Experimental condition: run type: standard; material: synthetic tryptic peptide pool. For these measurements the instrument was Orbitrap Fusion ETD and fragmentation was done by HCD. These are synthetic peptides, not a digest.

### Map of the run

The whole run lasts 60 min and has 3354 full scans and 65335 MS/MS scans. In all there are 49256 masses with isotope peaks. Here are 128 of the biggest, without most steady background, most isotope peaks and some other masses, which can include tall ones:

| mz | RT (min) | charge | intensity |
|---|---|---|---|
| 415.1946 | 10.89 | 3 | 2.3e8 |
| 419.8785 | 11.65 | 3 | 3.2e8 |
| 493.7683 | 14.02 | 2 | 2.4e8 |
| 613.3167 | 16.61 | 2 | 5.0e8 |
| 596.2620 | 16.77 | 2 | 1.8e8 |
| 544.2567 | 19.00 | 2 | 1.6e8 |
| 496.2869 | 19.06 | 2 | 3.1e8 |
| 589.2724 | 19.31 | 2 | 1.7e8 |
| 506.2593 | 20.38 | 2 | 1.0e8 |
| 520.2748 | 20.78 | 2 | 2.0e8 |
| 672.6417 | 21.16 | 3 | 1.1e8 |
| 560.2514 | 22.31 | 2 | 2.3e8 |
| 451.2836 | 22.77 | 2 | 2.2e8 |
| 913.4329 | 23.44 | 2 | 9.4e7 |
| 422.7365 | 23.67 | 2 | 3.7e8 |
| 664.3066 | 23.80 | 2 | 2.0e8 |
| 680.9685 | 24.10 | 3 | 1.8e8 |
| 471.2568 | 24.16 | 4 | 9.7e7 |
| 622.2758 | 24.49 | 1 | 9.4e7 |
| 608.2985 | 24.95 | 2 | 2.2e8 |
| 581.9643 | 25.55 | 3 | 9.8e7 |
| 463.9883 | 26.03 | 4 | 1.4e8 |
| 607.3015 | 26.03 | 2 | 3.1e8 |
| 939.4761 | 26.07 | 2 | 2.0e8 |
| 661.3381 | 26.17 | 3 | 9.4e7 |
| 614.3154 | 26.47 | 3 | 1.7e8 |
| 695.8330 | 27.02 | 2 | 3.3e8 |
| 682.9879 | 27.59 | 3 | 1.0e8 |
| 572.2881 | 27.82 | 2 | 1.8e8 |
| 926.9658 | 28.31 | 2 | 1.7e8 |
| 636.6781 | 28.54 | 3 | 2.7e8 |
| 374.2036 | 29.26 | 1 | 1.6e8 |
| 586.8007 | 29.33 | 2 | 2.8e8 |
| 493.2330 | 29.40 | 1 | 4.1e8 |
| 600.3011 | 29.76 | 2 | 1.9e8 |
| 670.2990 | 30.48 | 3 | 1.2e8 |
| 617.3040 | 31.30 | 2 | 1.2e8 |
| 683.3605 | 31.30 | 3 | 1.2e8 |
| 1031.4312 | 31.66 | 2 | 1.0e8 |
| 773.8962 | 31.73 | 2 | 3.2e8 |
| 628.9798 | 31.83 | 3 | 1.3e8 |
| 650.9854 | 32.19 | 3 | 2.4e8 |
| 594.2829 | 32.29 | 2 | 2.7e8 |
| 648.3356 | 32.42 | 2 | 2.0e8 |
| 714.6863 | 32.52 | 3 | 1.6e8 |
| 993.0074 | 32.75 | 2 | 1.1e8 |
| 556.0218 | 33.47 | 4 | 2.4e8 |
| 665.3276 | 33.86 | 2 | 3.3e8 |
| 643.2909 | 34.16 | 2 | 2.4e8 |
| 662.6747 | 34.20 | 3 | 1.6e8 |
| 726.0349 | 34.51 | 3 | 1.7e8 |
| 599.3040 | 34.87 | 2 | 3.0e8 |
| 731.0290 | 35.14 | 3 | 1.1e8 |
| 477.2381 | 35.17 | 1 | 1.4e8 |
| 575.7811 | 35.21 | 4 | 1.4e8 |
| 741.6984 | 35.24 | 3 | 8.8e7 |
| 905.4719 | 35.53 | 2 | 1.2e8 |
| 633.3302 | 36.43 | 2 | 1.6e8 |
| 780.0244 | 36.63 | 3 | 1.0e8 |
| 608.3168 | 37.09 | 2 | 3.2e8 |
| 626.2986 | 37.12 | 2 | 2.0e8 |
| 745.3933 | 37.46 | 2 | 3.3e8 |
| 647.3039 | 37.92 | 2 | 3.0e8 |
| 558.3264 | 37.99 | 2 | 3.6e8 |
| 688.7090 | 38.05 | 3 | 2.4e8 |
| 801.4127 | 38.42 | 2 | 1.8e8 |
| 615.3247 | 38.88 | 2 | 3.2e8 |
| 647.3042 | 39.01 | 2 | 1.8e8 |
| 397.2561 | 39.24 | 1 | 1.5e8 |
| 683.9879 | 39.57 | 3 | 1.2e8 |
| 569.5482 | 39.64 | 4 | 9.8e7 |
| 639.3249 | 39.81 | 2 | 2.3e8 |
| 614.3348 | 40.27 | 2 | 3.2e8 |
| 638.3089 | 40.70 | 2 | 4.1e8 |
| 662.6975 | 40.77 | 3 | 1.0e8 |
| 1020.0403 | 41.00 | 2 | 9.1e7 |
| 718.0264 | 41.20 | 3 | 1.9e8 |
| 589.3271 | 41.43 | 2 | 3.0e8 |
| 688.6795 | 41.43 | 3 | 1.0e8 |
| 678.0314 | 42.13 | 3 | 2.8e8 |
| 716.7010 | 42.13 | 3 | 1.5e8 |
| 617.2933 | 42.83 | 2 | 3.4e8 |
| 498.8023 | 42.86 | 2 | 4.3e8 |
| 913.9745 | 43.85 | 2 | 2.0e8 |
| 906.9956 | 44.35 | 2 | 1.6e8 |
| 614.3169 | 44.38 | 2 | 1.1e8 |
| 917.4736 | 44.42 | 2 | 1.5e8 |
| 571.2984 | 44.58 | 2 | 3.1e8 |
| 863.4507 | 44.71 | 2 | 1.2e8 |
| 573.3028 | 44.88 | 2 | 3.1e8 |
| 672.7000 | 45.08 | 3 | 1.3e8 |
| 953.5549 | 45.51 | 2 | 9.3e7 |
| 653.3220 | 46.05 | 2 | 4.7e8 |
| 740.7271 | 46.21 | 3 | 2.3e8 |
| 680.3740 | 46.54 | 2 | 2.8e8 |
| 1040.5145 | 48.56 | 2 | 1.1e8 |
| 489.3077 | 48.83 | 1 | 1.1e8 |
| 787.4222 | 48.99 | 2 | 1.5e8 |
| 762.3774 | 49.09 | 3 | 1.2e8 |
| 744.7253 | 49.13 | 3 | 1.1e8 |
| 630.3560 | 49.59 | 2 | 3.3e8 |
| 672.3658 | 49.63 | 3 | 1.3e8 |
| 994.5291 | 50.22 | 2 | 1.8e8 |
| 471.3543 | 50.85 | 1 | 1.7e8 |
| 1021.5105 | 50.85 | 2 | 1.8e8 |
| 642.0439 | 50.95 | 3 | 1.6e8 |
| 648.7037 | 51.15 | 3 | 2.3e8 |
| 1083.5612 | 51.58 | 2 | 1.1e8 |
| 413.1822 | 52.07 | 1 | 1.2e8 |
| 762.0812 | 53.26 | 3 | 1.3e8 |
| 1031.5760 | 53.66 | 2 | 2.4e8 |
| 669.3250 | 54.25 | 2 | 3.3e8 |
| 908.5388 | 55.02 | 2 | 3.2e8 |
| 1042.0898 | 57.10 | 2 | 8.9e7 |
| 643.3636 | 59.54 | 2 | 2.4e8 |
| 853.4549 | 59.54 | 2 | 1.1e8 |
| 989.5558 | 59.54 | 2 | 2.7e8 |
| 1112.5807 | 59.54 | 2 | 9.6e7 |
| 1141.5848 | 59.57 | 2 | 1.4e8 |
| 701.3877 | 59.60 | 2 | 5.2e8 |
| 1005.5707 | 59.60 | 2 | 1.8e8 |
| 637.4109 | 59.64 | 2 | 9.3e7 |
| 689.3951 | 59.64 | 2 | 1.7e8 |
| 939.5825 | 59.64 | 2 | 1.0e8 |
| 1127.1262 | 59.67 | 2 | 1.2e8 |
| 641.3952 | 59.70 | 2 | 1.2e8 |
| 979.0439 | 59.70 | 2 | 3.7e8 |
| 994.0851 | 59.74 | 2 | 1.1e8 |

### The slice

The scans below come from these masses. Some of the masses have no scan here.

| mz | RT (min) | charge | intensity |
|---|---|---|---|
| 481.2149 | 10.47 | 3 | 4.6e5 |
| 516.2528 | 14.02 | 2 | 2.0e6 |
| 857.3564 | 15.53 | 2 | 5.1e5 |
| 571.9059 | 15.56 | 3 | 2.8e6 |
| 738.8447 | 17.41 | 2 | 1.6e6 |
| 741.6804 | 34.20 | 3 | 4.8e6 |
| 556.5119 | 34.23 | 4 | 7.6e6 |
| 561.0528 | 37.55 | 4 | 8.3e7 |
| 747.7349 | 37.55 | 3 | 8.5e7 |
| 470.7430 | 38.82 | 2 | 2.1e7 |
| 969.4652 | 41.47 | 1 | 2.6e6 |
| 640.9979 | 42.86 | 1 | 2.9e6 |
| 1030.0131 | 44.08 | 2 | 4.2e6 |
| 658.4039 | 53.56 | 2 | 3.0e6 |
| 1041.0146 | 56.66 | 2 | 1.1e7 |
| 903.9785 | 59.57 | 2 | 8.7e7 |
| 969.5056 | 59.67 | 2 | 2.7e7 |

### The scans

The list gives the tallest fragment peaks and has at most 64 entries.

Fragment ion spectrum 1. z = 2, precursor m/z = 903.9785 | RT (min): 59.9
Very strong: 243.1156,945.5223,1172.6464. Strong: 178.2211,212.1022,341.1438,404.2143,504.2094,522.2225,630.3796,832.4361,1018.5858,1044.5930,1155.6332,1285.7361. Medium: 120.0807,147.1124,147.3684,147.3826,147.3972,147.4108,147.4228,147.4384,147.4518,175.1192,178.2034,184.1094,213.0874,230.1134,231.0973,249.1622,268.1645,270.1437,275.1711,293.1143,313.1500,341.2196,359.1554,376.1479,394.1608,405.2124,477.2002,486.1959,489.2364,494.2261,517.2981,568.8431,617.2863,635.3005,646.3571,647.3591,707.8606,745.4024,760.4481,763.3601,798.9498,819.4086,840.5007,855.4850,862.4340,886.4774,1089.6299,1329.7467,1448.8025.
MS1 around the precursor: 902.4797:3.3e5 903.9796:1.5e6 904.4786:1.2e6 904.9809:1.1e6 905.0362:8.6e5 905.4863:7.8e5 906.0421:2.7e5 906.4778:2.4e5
Candidate peptides:
#1 GATEYIQVLSDLLEGAK, firm
Annotation: 147.1124 [y1+]; 212.1022 [b3-H2O+]; 213.0874 [internal TE-H2O]; 230.1134 [b3+]; 231.0973 [internal TE]; 275.1711 [y3+]; 293.1143 [internal EY]; 341.1438 [b4-H2O+]; 341.2196 [internal IQV]; 359.1554 [b4+]; 376.1479 [internal TEY-H2O]; 394.1608 [internal TEY]; 404.2143 [y4+]; 405.2124 [internal YIQ]; 494.2261 [a5+]; 504.2094 [b5-H2O+]; 517.2981 [y5+]; 522.2225 [b5+]; 617.2863 [b6-H2O+]; 630.3796 [y6+]; 635.3005 [b6+]; 745.4024 [y7+]; 763.3601 [b7+]; 832.4361 [y8+]; 862.4340 [b8+]; 945.5223 [y9+]; 1044.5930 [y10+]; 1155.6332 [y11-NH3+]; 1172.6464 [y11+]; 1285.7361 [y12+]; 1448.8025 [y13+]

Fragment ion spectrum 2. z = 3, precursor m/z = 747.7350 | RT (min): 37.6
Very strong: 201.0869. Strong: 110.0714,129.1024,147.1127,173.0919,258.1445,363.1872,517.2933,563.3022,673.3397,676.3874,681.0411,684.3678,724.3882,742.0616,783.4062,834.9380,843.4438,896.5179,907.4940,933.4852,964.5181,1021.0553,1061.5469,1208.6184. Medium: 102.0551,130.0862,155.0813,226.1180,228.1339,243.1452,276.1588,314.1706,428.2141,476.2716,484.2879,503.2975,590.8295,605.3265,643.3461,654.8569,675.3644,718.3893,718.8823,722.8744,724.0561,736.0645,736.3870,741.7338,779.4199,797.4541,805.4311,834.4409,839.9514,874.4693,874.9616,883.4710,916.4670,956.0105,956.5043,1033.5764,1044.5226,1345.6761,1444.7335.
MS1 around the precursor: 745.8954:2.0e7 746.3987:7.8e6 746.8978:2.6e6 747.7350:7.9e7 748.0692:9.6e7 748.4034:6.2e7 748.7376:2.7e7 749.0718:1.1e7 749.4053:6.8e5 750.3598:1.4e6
Candidate peptides:
#1 AELNKQIVHFQQELSLSEK, firm
Annotation: 102.0551 [Imm-E]; 110.0714 [Imm-H]; 129.1024 [y1-H2O+]; 130.0862 [y1-NH3+]; 147.1127 [y1+]; 173.0919 [a2+]; 201.0869 [b2+]; 228.1339 [internal LN]; 243.1452 [internal NK]; 258.1445 [y2-H2O+]; 276.1588 [y2+]; 314.1706 [b3+]; 363.1872 [y3+]; 428.2141 [b4+]; 476.2716 [y4+]; 484.2879 [internal LNKQ]; 517.2933 [b9++]; 563.3022 [y5+]; 590.8295 [b10++]; 643.3461 [y16+++]; 654.8569 [b11++]; 673.3397 [y11++]; 676.3874 [y6+]; 681.0411 [y17+++]; 684.3678 [b6+]; 718.8823 [b12++]; 722.8744 [y12++]; 724.0561 [y18+++]; 724.3882 [y18+++ M+1]; 741.7338 [precursor-H2O+++]; 742.0616 [precursor-NH3+++]; 779.4199 [y13++]; 783.4062 [b13++]; 797.4541 [b7+]; 805.4311 [y7+]; 834.4409 [y14-H2O++]; 834.9380 [y14-NH3++]; 839.9514 [b14++]; 843.4438 [y14++]; 874.4693 [b15-H2O++]; 874.9616 [b15-H2O++ M+1]; 883.4710 [b15++]; 896.5179 [b8+]; 907.4940 [y15++]; 916.4670 [y8-NH3+]; 933.4852 [y8+]; 956.0105 [y16-NH3++]; 956.5043 [y16-NH3++ M+1]; 964.5181 [y16++]; 1021.0553 [y17++]; 1033.5764 [b9+]; 1044.5226 [y9-NH3+]; 1061.5469 [y9+]; 1208.6184 [y10+]; 1345.6761 [y11+]; 1444.7335 [y12+]

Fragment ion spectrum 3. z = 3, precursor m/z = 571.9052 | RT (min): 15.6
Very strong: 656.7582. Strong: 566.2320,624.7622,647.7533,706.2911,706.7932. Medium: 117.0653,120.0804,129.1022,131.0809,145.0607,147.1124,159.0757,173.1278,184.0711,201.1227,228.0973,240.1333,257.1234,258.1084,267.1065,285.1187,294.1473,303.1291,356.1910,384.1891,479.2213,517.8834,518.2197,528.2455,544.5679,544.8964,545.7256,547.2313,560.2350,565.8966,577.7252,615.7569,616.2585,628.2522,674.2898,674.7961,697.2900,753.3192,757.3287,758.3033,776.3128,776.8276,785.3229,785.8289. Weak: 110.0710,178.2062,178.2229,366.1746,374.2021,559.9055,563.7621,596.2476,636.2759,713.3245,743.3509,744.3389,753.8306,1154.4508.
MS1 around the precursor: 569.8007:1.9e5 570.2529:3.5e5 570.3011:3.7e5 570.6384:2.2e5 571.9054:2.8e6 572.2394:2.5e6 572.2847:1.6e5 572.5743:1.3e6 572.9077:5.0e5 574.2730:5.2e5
Candidate peptides:
#1 TSNVGTSGDHDDSFM(ox)K, firm
Annotation: 110.0710 [Imm-H]; 117.0653 [internal SG-CO]; 120.0804 [Imm-F]; 129.1022 [y1-H2O+]; 131.0809 [internal GT-CO]; 145.0607 [internal SG]; 147.1124 [y1+]; 159.0757 [internal GT]; 285.1187 [b3-H2O+]; 294.1473 [y2+]; 303.1291 [b3+]; 384.1891 [b4-H2O+]; 528.2455 [y4+]; 545.7256 [y10-CH4SO++]; 565.8966 [precursor-H2O+++]; 566.2320 [precursor-NH3+++]; 577.7252 [y10++]; 596.2476 [y11-CH4SO++]; 624.7622 [y12-CH4SO++]; 628.2522 [y11++]; 647.7533 [y12-H2O++]; 656.7582 [y12++]; 674.2898 [y13-CH4SO++]; 674.7961 [y13-CH4SO++ M+1]; 697.2900 [y13-H2O++]; 706.2911 [y13++]; 706.7932 [y13++ M+1]; 758.3033 [y6+]; 1154.4508 [y10+]

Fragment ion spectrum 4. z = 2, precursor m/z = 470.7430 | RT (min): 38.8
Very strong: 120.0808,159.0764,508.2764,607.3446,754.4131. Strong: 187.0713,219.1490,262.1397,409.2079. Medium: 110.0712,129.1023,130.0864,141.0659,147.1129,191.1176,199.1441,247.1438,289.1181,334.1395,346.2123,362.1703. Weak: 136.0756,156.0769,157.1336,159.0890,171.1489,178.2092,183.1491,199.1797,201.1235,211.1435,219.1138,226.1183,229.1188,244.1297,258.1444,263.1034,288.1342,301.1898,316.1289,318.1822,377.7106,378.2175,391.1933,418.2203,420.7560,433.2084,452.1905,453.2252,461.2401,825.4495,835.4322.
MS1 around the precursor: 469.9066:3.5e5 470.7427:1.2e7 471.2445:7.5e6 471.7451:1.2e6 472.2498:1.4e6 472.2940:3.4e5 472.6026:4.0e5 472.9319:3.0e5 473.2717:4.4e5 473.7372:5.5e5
Candidate peptides:
#1 DAFVVFDK, firm
Annotation: 120.0808 [Imm-F]; 129.1023 [y1-H2O+]; 130.0864 [y1-NH3+]; 147.1129 [y1+]; 159.0764 [a2+]; 171.1489 [internal VV-CO]; 187.0713 [b2+]; 191.1176 [internal AF-CO]; 199.1441 [internal VV]; 219.1138 [internal AF]; 219.1490 [internal FV-CO]; 244.1297 [y2-H2O+]; 247.1438 [internal FV]; 262.1397 [y2+]; 263.1034 [internal FD]; 316.1289 [b3-H2O+]; 318.1822 [internal AFV]; 334.1395 [b3+]; 346.2123 [internal FVV]; 362.1703 [internal VFD]; 377.7106 [y6++]; 378.2175 [y6++ M+1]; 391.1933 [y3-H2O+]; 409.2079 [y3+]; 433.2084 [b4+]; 461.2401 [internal VVFD]; 508.2764 [y4+]; 607.3446 [y5+]; 754.4131 [y6+]; 825.4495 [y7+]

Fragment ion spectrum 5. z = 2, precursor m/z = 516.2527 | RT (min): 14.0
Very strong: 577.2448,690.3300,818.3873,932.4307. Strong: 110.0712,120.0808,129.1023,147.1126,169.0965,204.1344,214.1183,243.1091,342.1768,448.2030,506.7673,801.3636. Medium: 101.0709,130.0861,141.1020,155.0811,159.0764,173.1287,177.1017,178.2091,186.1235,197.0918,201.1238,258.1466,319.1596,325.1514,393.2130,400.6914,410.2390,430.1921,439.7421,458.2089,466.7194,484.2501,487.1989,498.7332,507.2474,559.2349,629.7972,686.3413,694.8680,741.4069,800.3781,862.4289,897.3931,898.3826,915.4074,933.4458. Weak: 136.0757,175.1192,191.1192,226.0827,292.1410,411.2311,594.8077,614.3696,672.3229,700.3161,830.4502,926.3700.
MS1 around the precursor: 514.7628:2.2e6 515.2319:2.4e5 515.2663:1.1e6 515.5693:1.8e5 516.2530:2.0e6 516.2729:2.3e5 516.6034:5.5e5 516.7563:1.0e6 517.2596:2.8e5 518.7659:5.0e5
Candidate peptides:
#1 VNQLEEDGK, firm
Annotation: 101.0709 [Imm-Q]; 129.1023 [y1-H2O+]; 130.0861 [y1-NH3+]; 147.1126 [y1+]; 186.1235 [a2+]; 197.0918 [b2-NH3+]; 204.1344 [y2+]; 214.1183 [b2+]; 243.1091 [internal NQ]; 319.1596 [y3+]; 325.1514 [b3-NH3+]; 342.1768 [b3+]; 400.6914 [y7-H2O++]; 430.1921 [y4-H2O+]; 448.2030 [y4+]; 458.2089 [y8-NH3++]; 466.7194 [y8++]; 487.1989 [internal LEED]; 507.2474 [precursor-H2O++]; 559.2349 [y5-H2O+]; 577.2448 [y5+]; 672.3229 [y6-H2O+]; 690.3300 [y6+]; 800.3781 [y7-H2O+]; 801.3636 [y7-NH3+]; 818.3873 [y7+]; 915.4074 [y8-NH3+]; 932.4307 [y8+]; 933.4458 [y8+ M+1]

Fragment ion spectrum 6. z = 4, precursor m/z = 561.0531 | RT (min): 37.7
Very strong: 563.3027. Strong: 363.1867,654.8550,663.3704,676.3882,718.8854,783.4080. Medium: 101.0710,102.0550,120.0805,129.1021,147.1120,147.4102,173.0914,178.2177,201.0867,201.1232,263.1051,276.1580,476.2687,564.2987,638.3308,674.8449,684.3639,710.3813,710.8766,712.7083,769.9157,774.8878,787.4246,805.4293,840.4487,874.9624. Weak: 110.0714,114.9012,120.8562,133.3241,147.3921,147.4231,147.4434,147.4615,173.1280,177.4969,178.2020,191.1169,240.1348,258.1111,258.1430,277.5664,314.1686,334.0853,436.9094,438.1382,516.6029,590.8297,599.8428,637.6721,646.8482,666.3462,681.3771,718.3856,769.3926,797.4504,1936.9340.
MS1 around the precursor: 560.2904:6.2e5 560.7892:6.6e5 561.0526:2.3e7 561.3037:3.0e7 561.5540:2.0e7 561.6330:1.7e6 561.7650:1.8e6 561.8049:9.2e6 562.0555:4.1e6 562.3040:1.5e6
Same neutral mass as scan 2, in a different charge state and at about the same time. The peaks in common include scan 2's b13++, y1+, y2+, y3+, y4+, y5+, y6+ and y7+.
Candidate peptides:
#1 AELNKQIVHFQQELSLSEK, firm
Annotation: 101.0710 [Imm-Q]; 102.0550 [Imm-E]; 110.0714 [Imm-H]; 120.0805 [Imm-F]; 129.1021 [y1-H2O+]; 147.1120 [y1+]; 173.0914 [a2+]; 173.1280 [internal LS-CO]; 201.0867 [b2+]; 201.1232 [internal LS]; 258.1111 [internal QE]; 258.1430 [y2-H2O+]; 276.1580 [y2+]; 314.1686 [b3+]; 363.1867 [y3+]; 436.9094 [b11+++]; 476.2687 [y4+]; 563.3027 [y5+]; 564.2987 [y5+ M+1]; 590.8297 [b10++]; 654.8550 [b11++]; 666.3462 [b6-H2O+]; 676.3882 [y6+]; 684.3639 [b6+]; 710.3813 [b12-NH3++]; 718.8854 [b12++]; 774.8878 [b13-NH3++]; 783.4080 [b13++]; 787.4246 [y7-H2O+]; 797.4504 [b7+]; 805.4293 [y7+]; 874.9624 [b15-NH3++]

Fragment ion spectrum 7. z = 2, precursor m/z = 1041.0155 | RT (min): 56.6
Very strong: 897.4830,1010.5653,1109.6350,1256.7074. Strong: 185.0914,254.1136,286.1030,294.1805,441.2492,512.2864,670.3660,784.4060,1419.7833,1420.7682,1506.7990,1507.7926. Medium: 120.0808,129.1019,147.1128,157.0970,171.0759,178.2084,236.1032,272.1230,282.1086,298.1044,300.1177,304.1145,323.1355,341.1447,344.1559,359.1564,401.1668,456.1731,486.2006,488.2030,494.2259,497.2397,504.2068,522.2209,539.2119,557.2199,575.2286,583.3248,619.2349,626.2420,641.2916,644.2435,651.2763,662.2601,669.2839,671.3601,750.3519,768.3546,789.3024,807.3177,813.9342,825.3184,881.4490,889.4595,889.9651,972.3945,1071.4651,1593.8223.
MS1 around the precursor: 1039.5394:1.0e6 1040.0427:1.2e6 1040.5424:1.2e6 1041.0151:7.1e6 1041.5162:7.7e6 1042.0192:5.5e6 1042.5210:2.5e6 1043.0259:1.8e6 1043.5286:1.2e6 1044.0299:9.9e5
Candidate peptides:
#1 STDPSSSYFVILNSAAFFK, firm
Annotation: 120.0808 [Imm-F]; 129.1019 [y1-H2O+]; 147.1128 [y1+]; 157.0970 [internal PS-CO]; 171.0759 [b2-H2O+]; 185.0914 [internal PS]; 254.1136 [internal PSS-H2O]; 272.1230 [internal PSS]; 282.1086 [internal DPS-H2O]; 286.1030 [b3-H2O+]; 294.1805 [y2+]; 300.1177 [internal DPS]; 304.1145 [b3+]; 344.1559 [internal NSAA]; 359.1564 [internal PSSS]; 401.1668 [b4+]; 441.2492 [y3+]; 488.2030 [b5+]; 497.2397 [internal SYFV]; 512.2864 [y4+]; 522.2209 [internal PSSSY]; 557.2199 [b6-H2O+]; 575.2286 [b6+]; 583.3248 [y5+]; 644.2435 [b7-H2O+]; 662.2601 [b7+]; 669.2839 [internal PSSSYF]; 784.4060 [y7+]; 807.3177 [b8-H2O+]; 825.3184 [b8+]; 889.4595 [y16++]; 889.9651 [y16++ M+1]; 897.4830 [y8+]; 972.3945 [b9+]; 1010.5653 [y9+]; 1071.4651 [b10+]; 1109.6350 [y10+]; 1256.7074 [y11+]; 1419.7833 [y12+]; 1420.7682 [y12+ M+1]; 1506.7990 [y13+]; 1507.7926 [y13+ M+1]; 1593.8223 [y14+]

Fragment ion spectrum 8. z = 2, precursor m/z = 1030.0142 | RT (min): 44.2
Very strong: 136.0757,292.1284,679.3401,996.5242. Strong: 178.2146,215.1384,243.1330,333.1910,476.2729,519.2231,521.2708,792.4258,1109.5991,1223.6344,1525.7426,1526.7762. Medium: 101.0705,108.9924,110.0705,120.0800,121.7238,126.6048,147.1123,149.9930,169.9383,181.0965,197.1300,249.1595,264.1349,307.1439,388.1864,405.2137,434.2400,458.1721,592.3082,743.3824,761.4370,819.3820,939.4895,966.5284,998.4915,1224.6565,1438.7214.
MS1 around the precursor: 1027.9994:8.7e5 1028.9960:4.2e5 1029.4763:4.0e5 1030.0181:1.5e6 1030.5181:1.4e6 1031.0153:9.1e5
Candidate peptides:
#1 ELYQSSQNLGFISASTWK, firm
Annotation: 101.0705 [Imm-Q]; 120.0800 [Imm-F]; 136.0757 [Imm-Y]; 147.1123 [y1+]; 215.1384 [a2+]; 243.1330 [b2+]; 264.1349 [internal YQ-CO]; 292.1284 [internal YQ]; 333.1910 [y2+]; 388.1864 [b3-H2O+]; 405.2137 [internal LYQ]; 434.2400 [y3+]; 521.2708 [y4+]; 592.3082 [y5+]; 679.3401 [y6+]; 792.4258 [y7+]; 939.4895 [y8+]; 996.5242 [y9+]; 1109.5991 [y10+]; 1223.6344 [y11+]; 1224.6565 [y11+ M+1]; 1438.7214 [y13+]; 1525.7426 [y14+]

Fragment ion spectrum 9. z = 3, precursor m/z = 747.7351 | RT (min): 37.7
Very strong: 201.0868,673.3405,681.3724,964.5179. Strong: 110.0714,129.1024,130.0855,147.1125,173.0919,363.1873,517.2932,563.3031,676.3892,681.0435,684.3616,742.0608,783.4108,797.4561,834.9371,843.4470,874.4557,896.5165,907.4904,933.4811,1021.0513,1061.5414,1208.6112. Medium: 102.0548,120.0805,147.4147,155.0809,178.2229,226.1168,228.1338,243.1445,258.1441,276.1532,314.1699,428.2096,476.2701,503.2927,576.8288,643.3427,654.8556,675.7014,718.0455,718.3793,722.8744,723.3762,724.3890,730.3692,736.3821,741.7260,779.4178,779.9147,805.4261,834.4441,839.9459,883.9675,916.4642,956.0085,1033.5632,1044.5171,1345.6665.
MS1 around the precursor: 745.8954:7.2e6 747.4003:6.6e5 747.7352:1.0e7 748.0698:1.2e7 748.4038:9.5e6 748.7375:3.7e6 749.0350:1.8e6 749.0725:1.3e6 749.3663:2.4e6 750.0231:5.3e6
The same neutral mass as scan 6, in a different charge state and at about the same time. The peaks in common include scan 6's b13++, y1+, y2+, y3+, y4+, y5+, y6+ and y7+.
Candidate peptides:
#1 AELNKQIVHFQQELSLSEK, firm
Annotation: 102.0548 [Imm-E]; 110.0714 [Imm-H]; 120.0805 [Imm-F]; 129.1024 [y1-H2O+]; 130.0855 [y1-NH3+]; 147.1125 [y1+]; 173.0919 [a2+]; 201.0868 [b2+]; 228.1338 [internal LN]; 243.1445 [internal NK]; 258.1441 [y2-H2O+]; 276.1532 [y2+]; 314.1699 [b3+]; 363.1873 [y3+]; 428.2096 [b4+]; 476.2701 [y4+]; 517.2932 [b9++]; 563.3031 [y5+]; 643.3427 [y16+++]; 654.8556 [b11++]; 673.3405 [y11++]; 676.3892 [y6+]; 681.0435 [y17+++]; 681.3724 [y17+++ M+1]; 684.3616 [b6+]; 722.8744 [y12++]; 741.7260 [precursor-H2O+++]; 742.0608 [precursor-NH3+++]; 779.4178 [y13++]; 779.9147 [y13++ M+1]; 783.4108 [b13++]; 797.4561 [b7+]; 805.4261 [y7+]; 834.4441 [y14-H2O++]; 834.9371 [y14-NH3++]; 839.9459 [b14++]; 843.4470 [y14++]; 874.4557 [b15-H2O++]; 896.5165 [b8+]; 907.4904 [y15++]; 916.4642 [y8-NH3+]; 933.4811 [y8+]; 956.0085 [y16-NH3++]; 964.5179 [y16++]; 1021.0513 [y17++]; 1033.5632 [b9+]; 1044.5171 [y9-NH3+]; 1061.5414 [y9+]; 1208.6112 [y10+]; 1345.6665 [y11+]

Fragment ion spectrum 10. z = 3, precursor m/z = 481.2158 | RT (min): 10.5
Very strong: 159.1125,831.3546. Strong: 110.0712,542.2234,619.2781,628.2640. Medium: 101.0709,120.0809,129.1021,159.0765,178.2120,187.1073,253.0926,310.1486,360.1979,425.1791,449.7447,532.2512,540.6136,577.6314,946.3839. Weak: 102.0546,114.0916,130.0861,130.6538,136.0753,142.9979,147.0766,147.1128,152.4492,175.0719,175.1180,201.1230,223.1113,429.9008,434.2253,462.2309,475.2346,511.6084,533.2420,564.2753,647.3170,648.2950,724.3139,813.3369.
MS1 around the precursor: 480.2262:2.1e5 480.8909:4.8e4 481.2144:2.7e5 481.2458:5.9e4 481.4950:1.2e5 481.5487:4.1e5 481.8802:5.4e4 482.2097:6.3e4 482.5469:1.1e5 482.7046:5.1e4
Candidate peptides:
#1 SVTAHDPDSGDNAR, firm
Annotation: 110.0712 [Imm-H]; 159.1125 [a2+]; 175.1180 [y1+]; 187.1073 [b2+]; 201.1230 [internal VT]; 253.0926 [internal HD]; 310.1486 [y6++]; 360.1979 [y3+]; 425.1791 [internal TAHD]; 475.2346 [y4+]; 532.2512 [y5+]; 542.2234 [y10++]; 619.2781 [y6+]; 628.2640 [y12++]; 813.3369 [y8-H2O+]; 831.3546 [y8+]; 946.3839 [y9+]

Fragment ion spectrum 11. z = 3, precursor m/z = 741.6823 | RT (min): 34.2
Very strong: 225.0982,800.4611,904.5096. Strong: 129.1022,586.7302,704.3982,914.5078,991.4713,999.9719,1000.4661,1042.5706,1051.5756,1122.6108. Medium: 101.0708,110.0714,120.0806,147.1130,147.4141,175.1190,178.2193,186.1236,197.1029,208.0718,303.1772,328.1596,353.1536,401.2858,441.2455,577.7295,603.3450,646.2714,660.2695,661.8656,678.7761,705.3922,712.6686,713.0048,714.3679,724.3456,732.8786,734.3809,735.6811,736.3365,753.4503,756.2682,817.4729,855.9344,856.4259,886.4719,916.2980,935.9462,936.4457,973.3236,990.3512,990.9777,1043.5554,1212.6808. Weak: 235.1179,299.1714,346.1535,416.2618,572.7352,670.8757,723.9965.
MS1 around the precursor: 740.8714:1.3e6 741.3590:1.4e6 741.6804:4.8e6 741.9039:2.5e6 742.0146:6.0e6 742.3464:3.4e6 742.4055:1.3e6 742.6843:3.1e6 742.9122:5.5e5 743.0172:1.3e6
Candidate peptides:
#1 SHQC(cam)NEC(cam)GKAFSLTSDLIR, firm
Annotation: 101.0708 [Imm-Q]; 110.0714 [Imm-H]; 120.0806 [Imm-F]; 175.1190 [y1+]; 186.1236 [internal GK]; 197.1029 [a2+]; 225.0982 [b2+]; 346.1535 [internal C(cam)GK]; 353.1536 [b3+]; 401.2858 [y3+]; 577.7295 [b10-H2O++]; 586.7302 [b10++]; 603.3450 [y5+]; 660.2695 [b11++]; 704.3982 [y6+]; 705.3922 [y6+ M+1]; 712.6686 [y18+++]; 713.0048 [y18+++ M+1]; 734.3809 [y13++]; 735.6811 [precursor-H2O+++]; 756.2682 [b6+]; 800.4611 [y7-NH3+]; 817.4729 [y7+]; 855.9344 [y15++]; 856.4259 [y15++ M+1]; 904.5096 [y8+]; 916.2980 [b7+]; 935.9462 [y16++]; 936.4457 [y16++ M+1]; 973.3236 [b8+]; 990.9777 [y17-H2O++]; 991.4713 [y17-NH3++]; 999.9719 [y17++]; 1000.4661 [y17++ M+1]; 1051.5756 [y9+]; 1122.6108 [y10+]

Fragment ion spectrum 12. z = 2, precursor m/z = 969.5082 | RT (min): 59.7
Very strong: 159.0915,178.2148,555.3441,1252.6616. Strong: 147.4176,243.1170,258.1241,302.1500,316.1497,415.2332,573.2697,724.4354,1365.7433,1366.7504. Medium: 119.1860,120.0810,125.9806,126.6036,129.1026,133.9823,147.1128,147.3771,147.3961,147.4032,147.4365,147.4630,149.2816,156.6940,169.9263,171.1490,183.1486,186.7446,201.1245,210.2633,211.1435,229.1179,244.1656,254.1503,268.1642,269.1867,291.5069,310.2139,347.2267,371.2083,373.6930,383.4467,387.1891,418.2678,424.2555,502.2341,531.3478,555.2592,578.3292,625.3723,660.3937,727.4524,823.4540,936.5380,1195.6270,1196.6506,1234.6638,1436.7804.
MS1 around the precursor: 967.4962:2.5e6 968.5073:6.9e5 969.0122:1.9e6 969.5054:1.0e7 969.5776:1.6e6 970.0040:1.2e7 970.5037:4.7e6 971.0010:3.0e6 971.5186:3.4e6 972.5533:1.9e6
Candidate peptides:
#1 SDIWALGC(cam)VLYELASLK, firm
Annotation: 129.1026 [y1-H2O+]; 147.1128 [y1+]; 159.0915 [Imm-W]; 316.1497 [b3+]; 347.2267 [y3+]; 371.2083 [internal IWA]; 418.2678 [y4+]; 502.2341 [b4+]; 531.3478 [y5+]; 555.2592 [b5-H2O+]; 573.2697 [b5+]; 660.3937 [y6+]; 823.4540 [y7+]; 936.5380 [y8+]; 1195.6270 [y10+]; 1234.6638 [y11-H2O+]; 1252.6616 [y11+]; 1365.7433 [y12+]; 1366.7504 [y12+ M+1]; 1436.7804 [y13+]

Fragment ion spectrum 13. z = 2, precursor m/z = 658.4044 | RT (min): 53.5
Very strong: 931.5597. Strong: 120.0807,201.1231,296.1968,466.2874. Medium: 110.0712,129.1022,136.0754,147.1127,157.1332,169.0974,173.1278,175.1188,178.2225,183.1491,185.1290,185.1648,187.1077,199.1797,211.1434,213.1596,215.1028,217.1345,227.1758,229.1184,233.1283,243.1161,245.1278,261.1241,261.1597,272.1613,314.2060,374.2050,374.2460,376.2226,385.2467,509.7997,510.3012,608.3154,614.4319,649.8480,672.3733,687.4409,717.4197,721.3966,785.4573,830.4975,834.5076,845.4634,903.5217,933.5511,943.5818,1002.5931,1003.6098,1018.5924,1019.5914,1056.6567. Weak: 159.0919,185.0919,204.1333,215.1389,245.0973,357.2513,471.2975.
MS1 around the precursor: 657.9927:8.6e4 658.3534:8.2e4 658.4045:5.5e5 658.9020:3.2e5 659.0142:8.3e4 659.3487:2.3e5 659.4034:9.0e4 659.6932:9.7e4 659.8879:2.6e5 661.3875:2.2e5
Candidate peptides: unknown

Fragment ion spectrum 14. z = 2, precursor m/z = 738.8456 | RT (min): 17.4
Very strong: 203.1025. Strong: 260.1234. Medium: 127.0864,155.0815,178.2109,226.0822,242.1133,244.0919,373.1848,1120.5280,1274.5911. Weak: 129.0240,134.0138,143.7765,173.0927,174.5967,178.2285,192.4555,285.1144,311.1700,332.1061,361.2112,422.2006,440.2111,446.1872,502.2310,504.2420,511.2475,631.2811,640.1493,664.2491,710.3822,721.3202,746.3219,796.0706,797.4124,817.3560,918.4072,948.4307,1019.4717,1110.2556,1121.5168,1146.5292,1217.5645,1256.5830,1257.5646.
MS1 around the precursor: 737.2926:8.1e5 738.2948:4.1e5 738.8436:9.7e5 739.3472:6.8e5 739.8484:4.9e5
Candidate peptides:
#1 ENITAKASSEDAGPS, firm
Annotation: 127.0864 [internal GP-CO]; 155.0815 [internal GP]; 173.0927 [internal TA]; 203.1025 [y2+]; 226.0822 [b2-H2O+]; 242.1133 [y3-H2O+]; 244.0919 [b2+]; 260.1234 [y3+]; 332.1061 [internal SED]; 440.2111 [b4-H2O+]; 446.1872 [y5+]; 511.2475 [b5-H2O+]; 710.3822 [b7-H2O+]; 797.4124 [b8-H2O+]; 948.4307 [y10+]; 1019.4717 [y11+]; 1120.5280 [y12+]; 1121.5168 [y12+ M+1]; 1146.5292 [b11+]; 1217.5645 [b12+]; 1256.5830 [b13-H2O+]; 1257.5646 [b13-NH3+]; 1274.5911 [b13+]

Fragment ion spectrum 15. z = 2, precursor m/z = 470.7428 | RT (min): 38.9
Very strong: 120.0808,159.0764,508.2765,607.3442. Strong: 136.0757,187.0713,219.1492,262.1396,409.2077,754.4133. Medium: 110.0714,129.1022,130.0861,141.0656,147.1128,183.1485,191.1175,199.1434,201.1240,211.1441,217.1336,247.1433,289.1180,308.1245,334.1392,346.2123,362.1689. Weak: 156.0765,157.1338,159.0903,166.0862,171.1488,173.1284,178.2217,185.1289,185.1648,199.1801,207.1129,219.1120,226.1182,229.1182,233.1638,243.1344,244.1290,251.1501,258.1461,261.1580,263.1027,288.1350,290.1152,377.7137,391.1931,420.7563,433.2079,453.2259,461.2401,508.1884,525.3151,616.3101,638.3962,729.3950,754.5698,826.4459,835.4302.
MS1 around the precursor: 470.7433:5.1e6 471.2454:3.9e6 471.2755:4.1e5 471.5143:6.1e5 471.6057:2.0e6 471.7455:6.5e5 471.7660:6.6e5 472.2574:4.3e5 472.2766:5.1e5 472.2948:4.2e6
The same precursor as scan 4 and at about the same time. Recurring here: that scan's b4+, y1+, y2+, y3+, y4+, y5+, y6+ and y6++.
Candidate peptides:
#1 DAFVVFDK, firm
Annotation: 120.0808 [Imm-F]; 129.1022 [y1-H2O+]; 130.0861 [y1-NH3+]; 147.1128 [y1+]; 159.0764 [a2+]; 171.1488 [internal VV-CO]; 187.0713 [b2+]; 191.1175 [internal AF-CO]; 199.1434 [internal VV]; 219.1120 [internal AF]; 219.1492 [internal FV-CO]; 244.1290 [y2-H2O+]; 247.1433 [internal FV]; 262.1396 [y2+]; 263.1027 [internal FD]; 334.1392 [b3+]; 346.2123 [internal FVV]; 362.1689 [internal VFD]; 377.7137 [y6++]; 391.1931 [y3-H2O+]; 409.2077 [y3+]; 433.2079 [b4+]; 461.2401 [internal VVFD]; 508.2765 [y4+]; 607.3442 [y5+]; 754.4133 [y6+]

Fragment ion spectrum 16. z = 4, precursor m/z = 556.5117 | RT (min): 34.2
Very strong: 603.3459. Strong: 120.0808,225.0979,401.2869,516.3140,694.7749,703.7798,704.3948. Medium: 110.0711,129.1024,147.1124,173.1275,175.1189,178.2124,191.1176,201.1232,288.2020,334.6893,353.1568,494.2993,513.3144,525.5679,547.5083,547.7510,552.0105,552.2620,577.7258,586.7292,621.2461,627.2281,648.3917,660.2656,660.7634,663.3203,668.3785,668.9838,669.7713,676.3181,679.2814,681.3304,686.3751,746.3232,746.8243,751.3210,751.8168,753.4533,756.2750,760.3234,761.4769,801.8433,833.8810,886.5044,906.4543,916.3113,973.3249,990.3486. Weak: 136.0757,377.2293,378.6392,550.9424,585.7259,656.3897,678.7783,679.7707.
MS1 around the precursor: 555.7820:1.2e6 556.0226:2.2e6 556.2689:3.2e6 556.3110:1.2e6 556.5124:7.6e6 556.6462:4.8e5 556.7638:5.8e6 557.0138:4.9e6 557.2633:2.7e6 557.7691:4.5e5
Same neutral mass as scan 11, at another charge and at about the same time. Recurring here: that scan's b7+, b8+, b10++, b11++, y1+, y3+, y5+ and y6+.
Candidate peptides:
#1 SHQC(cam)NEC(cam)GKAFSLTSDLIR, firm
Annotation: 110.0711 [Imm-H]; 120.0808 [Imm-F]; 173.1275 [internal SL-CO]; 175.1189 [y1+]; 201.1232 [internal SL]; 225.0979 [b2+]; 288.2020 [y2+]; 353.1568 [b3+]; 378.6392 [b6++]; 401.2869 [y3+]; 516.3140 [y4+]; 552.0105 [precursor-H2O++++]; 552.2620 [precursor-H2O++++ M+1]; 577.7258 [b10-H2O++]; 586.7292 [b10++]; 603.3459 [y5+]; 627.2281 [b5+]; 660.2656 [b11++]; 660.7634 [b11++ M+1]; 694.7749 [b12-H2O++]; 703.7798 [b12++]; 704.3948 [y6+]; 751.3210 [b13-H2O++]; 751.8168 [b13-NH3++]; 756.2750 [b6+]; 760.3234 [b13++]; 801.8433 [b14-H2O++]; 886.5044 [y8-H2O+]; 916.3113 [b7+]; 973.3249 [b8+]

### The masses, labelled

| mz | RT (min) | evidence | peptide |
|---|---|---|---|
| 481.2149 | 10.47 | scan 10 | SVTAHDPDSGDNAR |
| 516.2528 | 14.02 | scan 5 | VNQLEEDGK |
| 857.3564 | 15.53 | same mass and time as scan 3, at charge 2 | TSNVGTSGDHDDSFM(ox)K |
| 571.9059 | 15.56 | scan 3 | TSNVGTSGDHDDSFM(ox)K |
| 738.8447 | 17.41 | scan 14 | ENITAKASSEDAGPS |
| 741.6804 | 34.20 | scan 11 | SHQC(cam)NEC(cam)GKAFSLTSDLIR |
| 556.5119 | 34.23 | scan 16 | SHQC(cam)NEC(cam)GKAFSLTSDLIR |
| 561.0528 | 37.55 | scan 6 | AELNKQIVHFQQELSLSEK |
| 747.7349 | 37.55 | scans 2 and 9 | AELNKQIVHFQQELSLSEK |
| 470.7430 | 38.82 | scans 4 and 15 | DAFVVFDK |
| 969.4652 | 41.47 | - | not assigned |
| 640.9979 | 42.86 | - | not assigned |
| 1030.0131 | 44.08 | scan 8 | ELYQSSQNLGFISASTWK |
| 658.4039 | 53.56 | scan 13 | not assigned |
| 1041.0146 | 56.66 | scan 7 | STDPSSSYFVILNSAAFFK |
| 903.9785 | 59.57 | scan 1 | GATEYIQVLSDLLEGAK |
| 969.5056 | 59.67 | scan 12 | SDIWALGC(cam)VLYELASLK |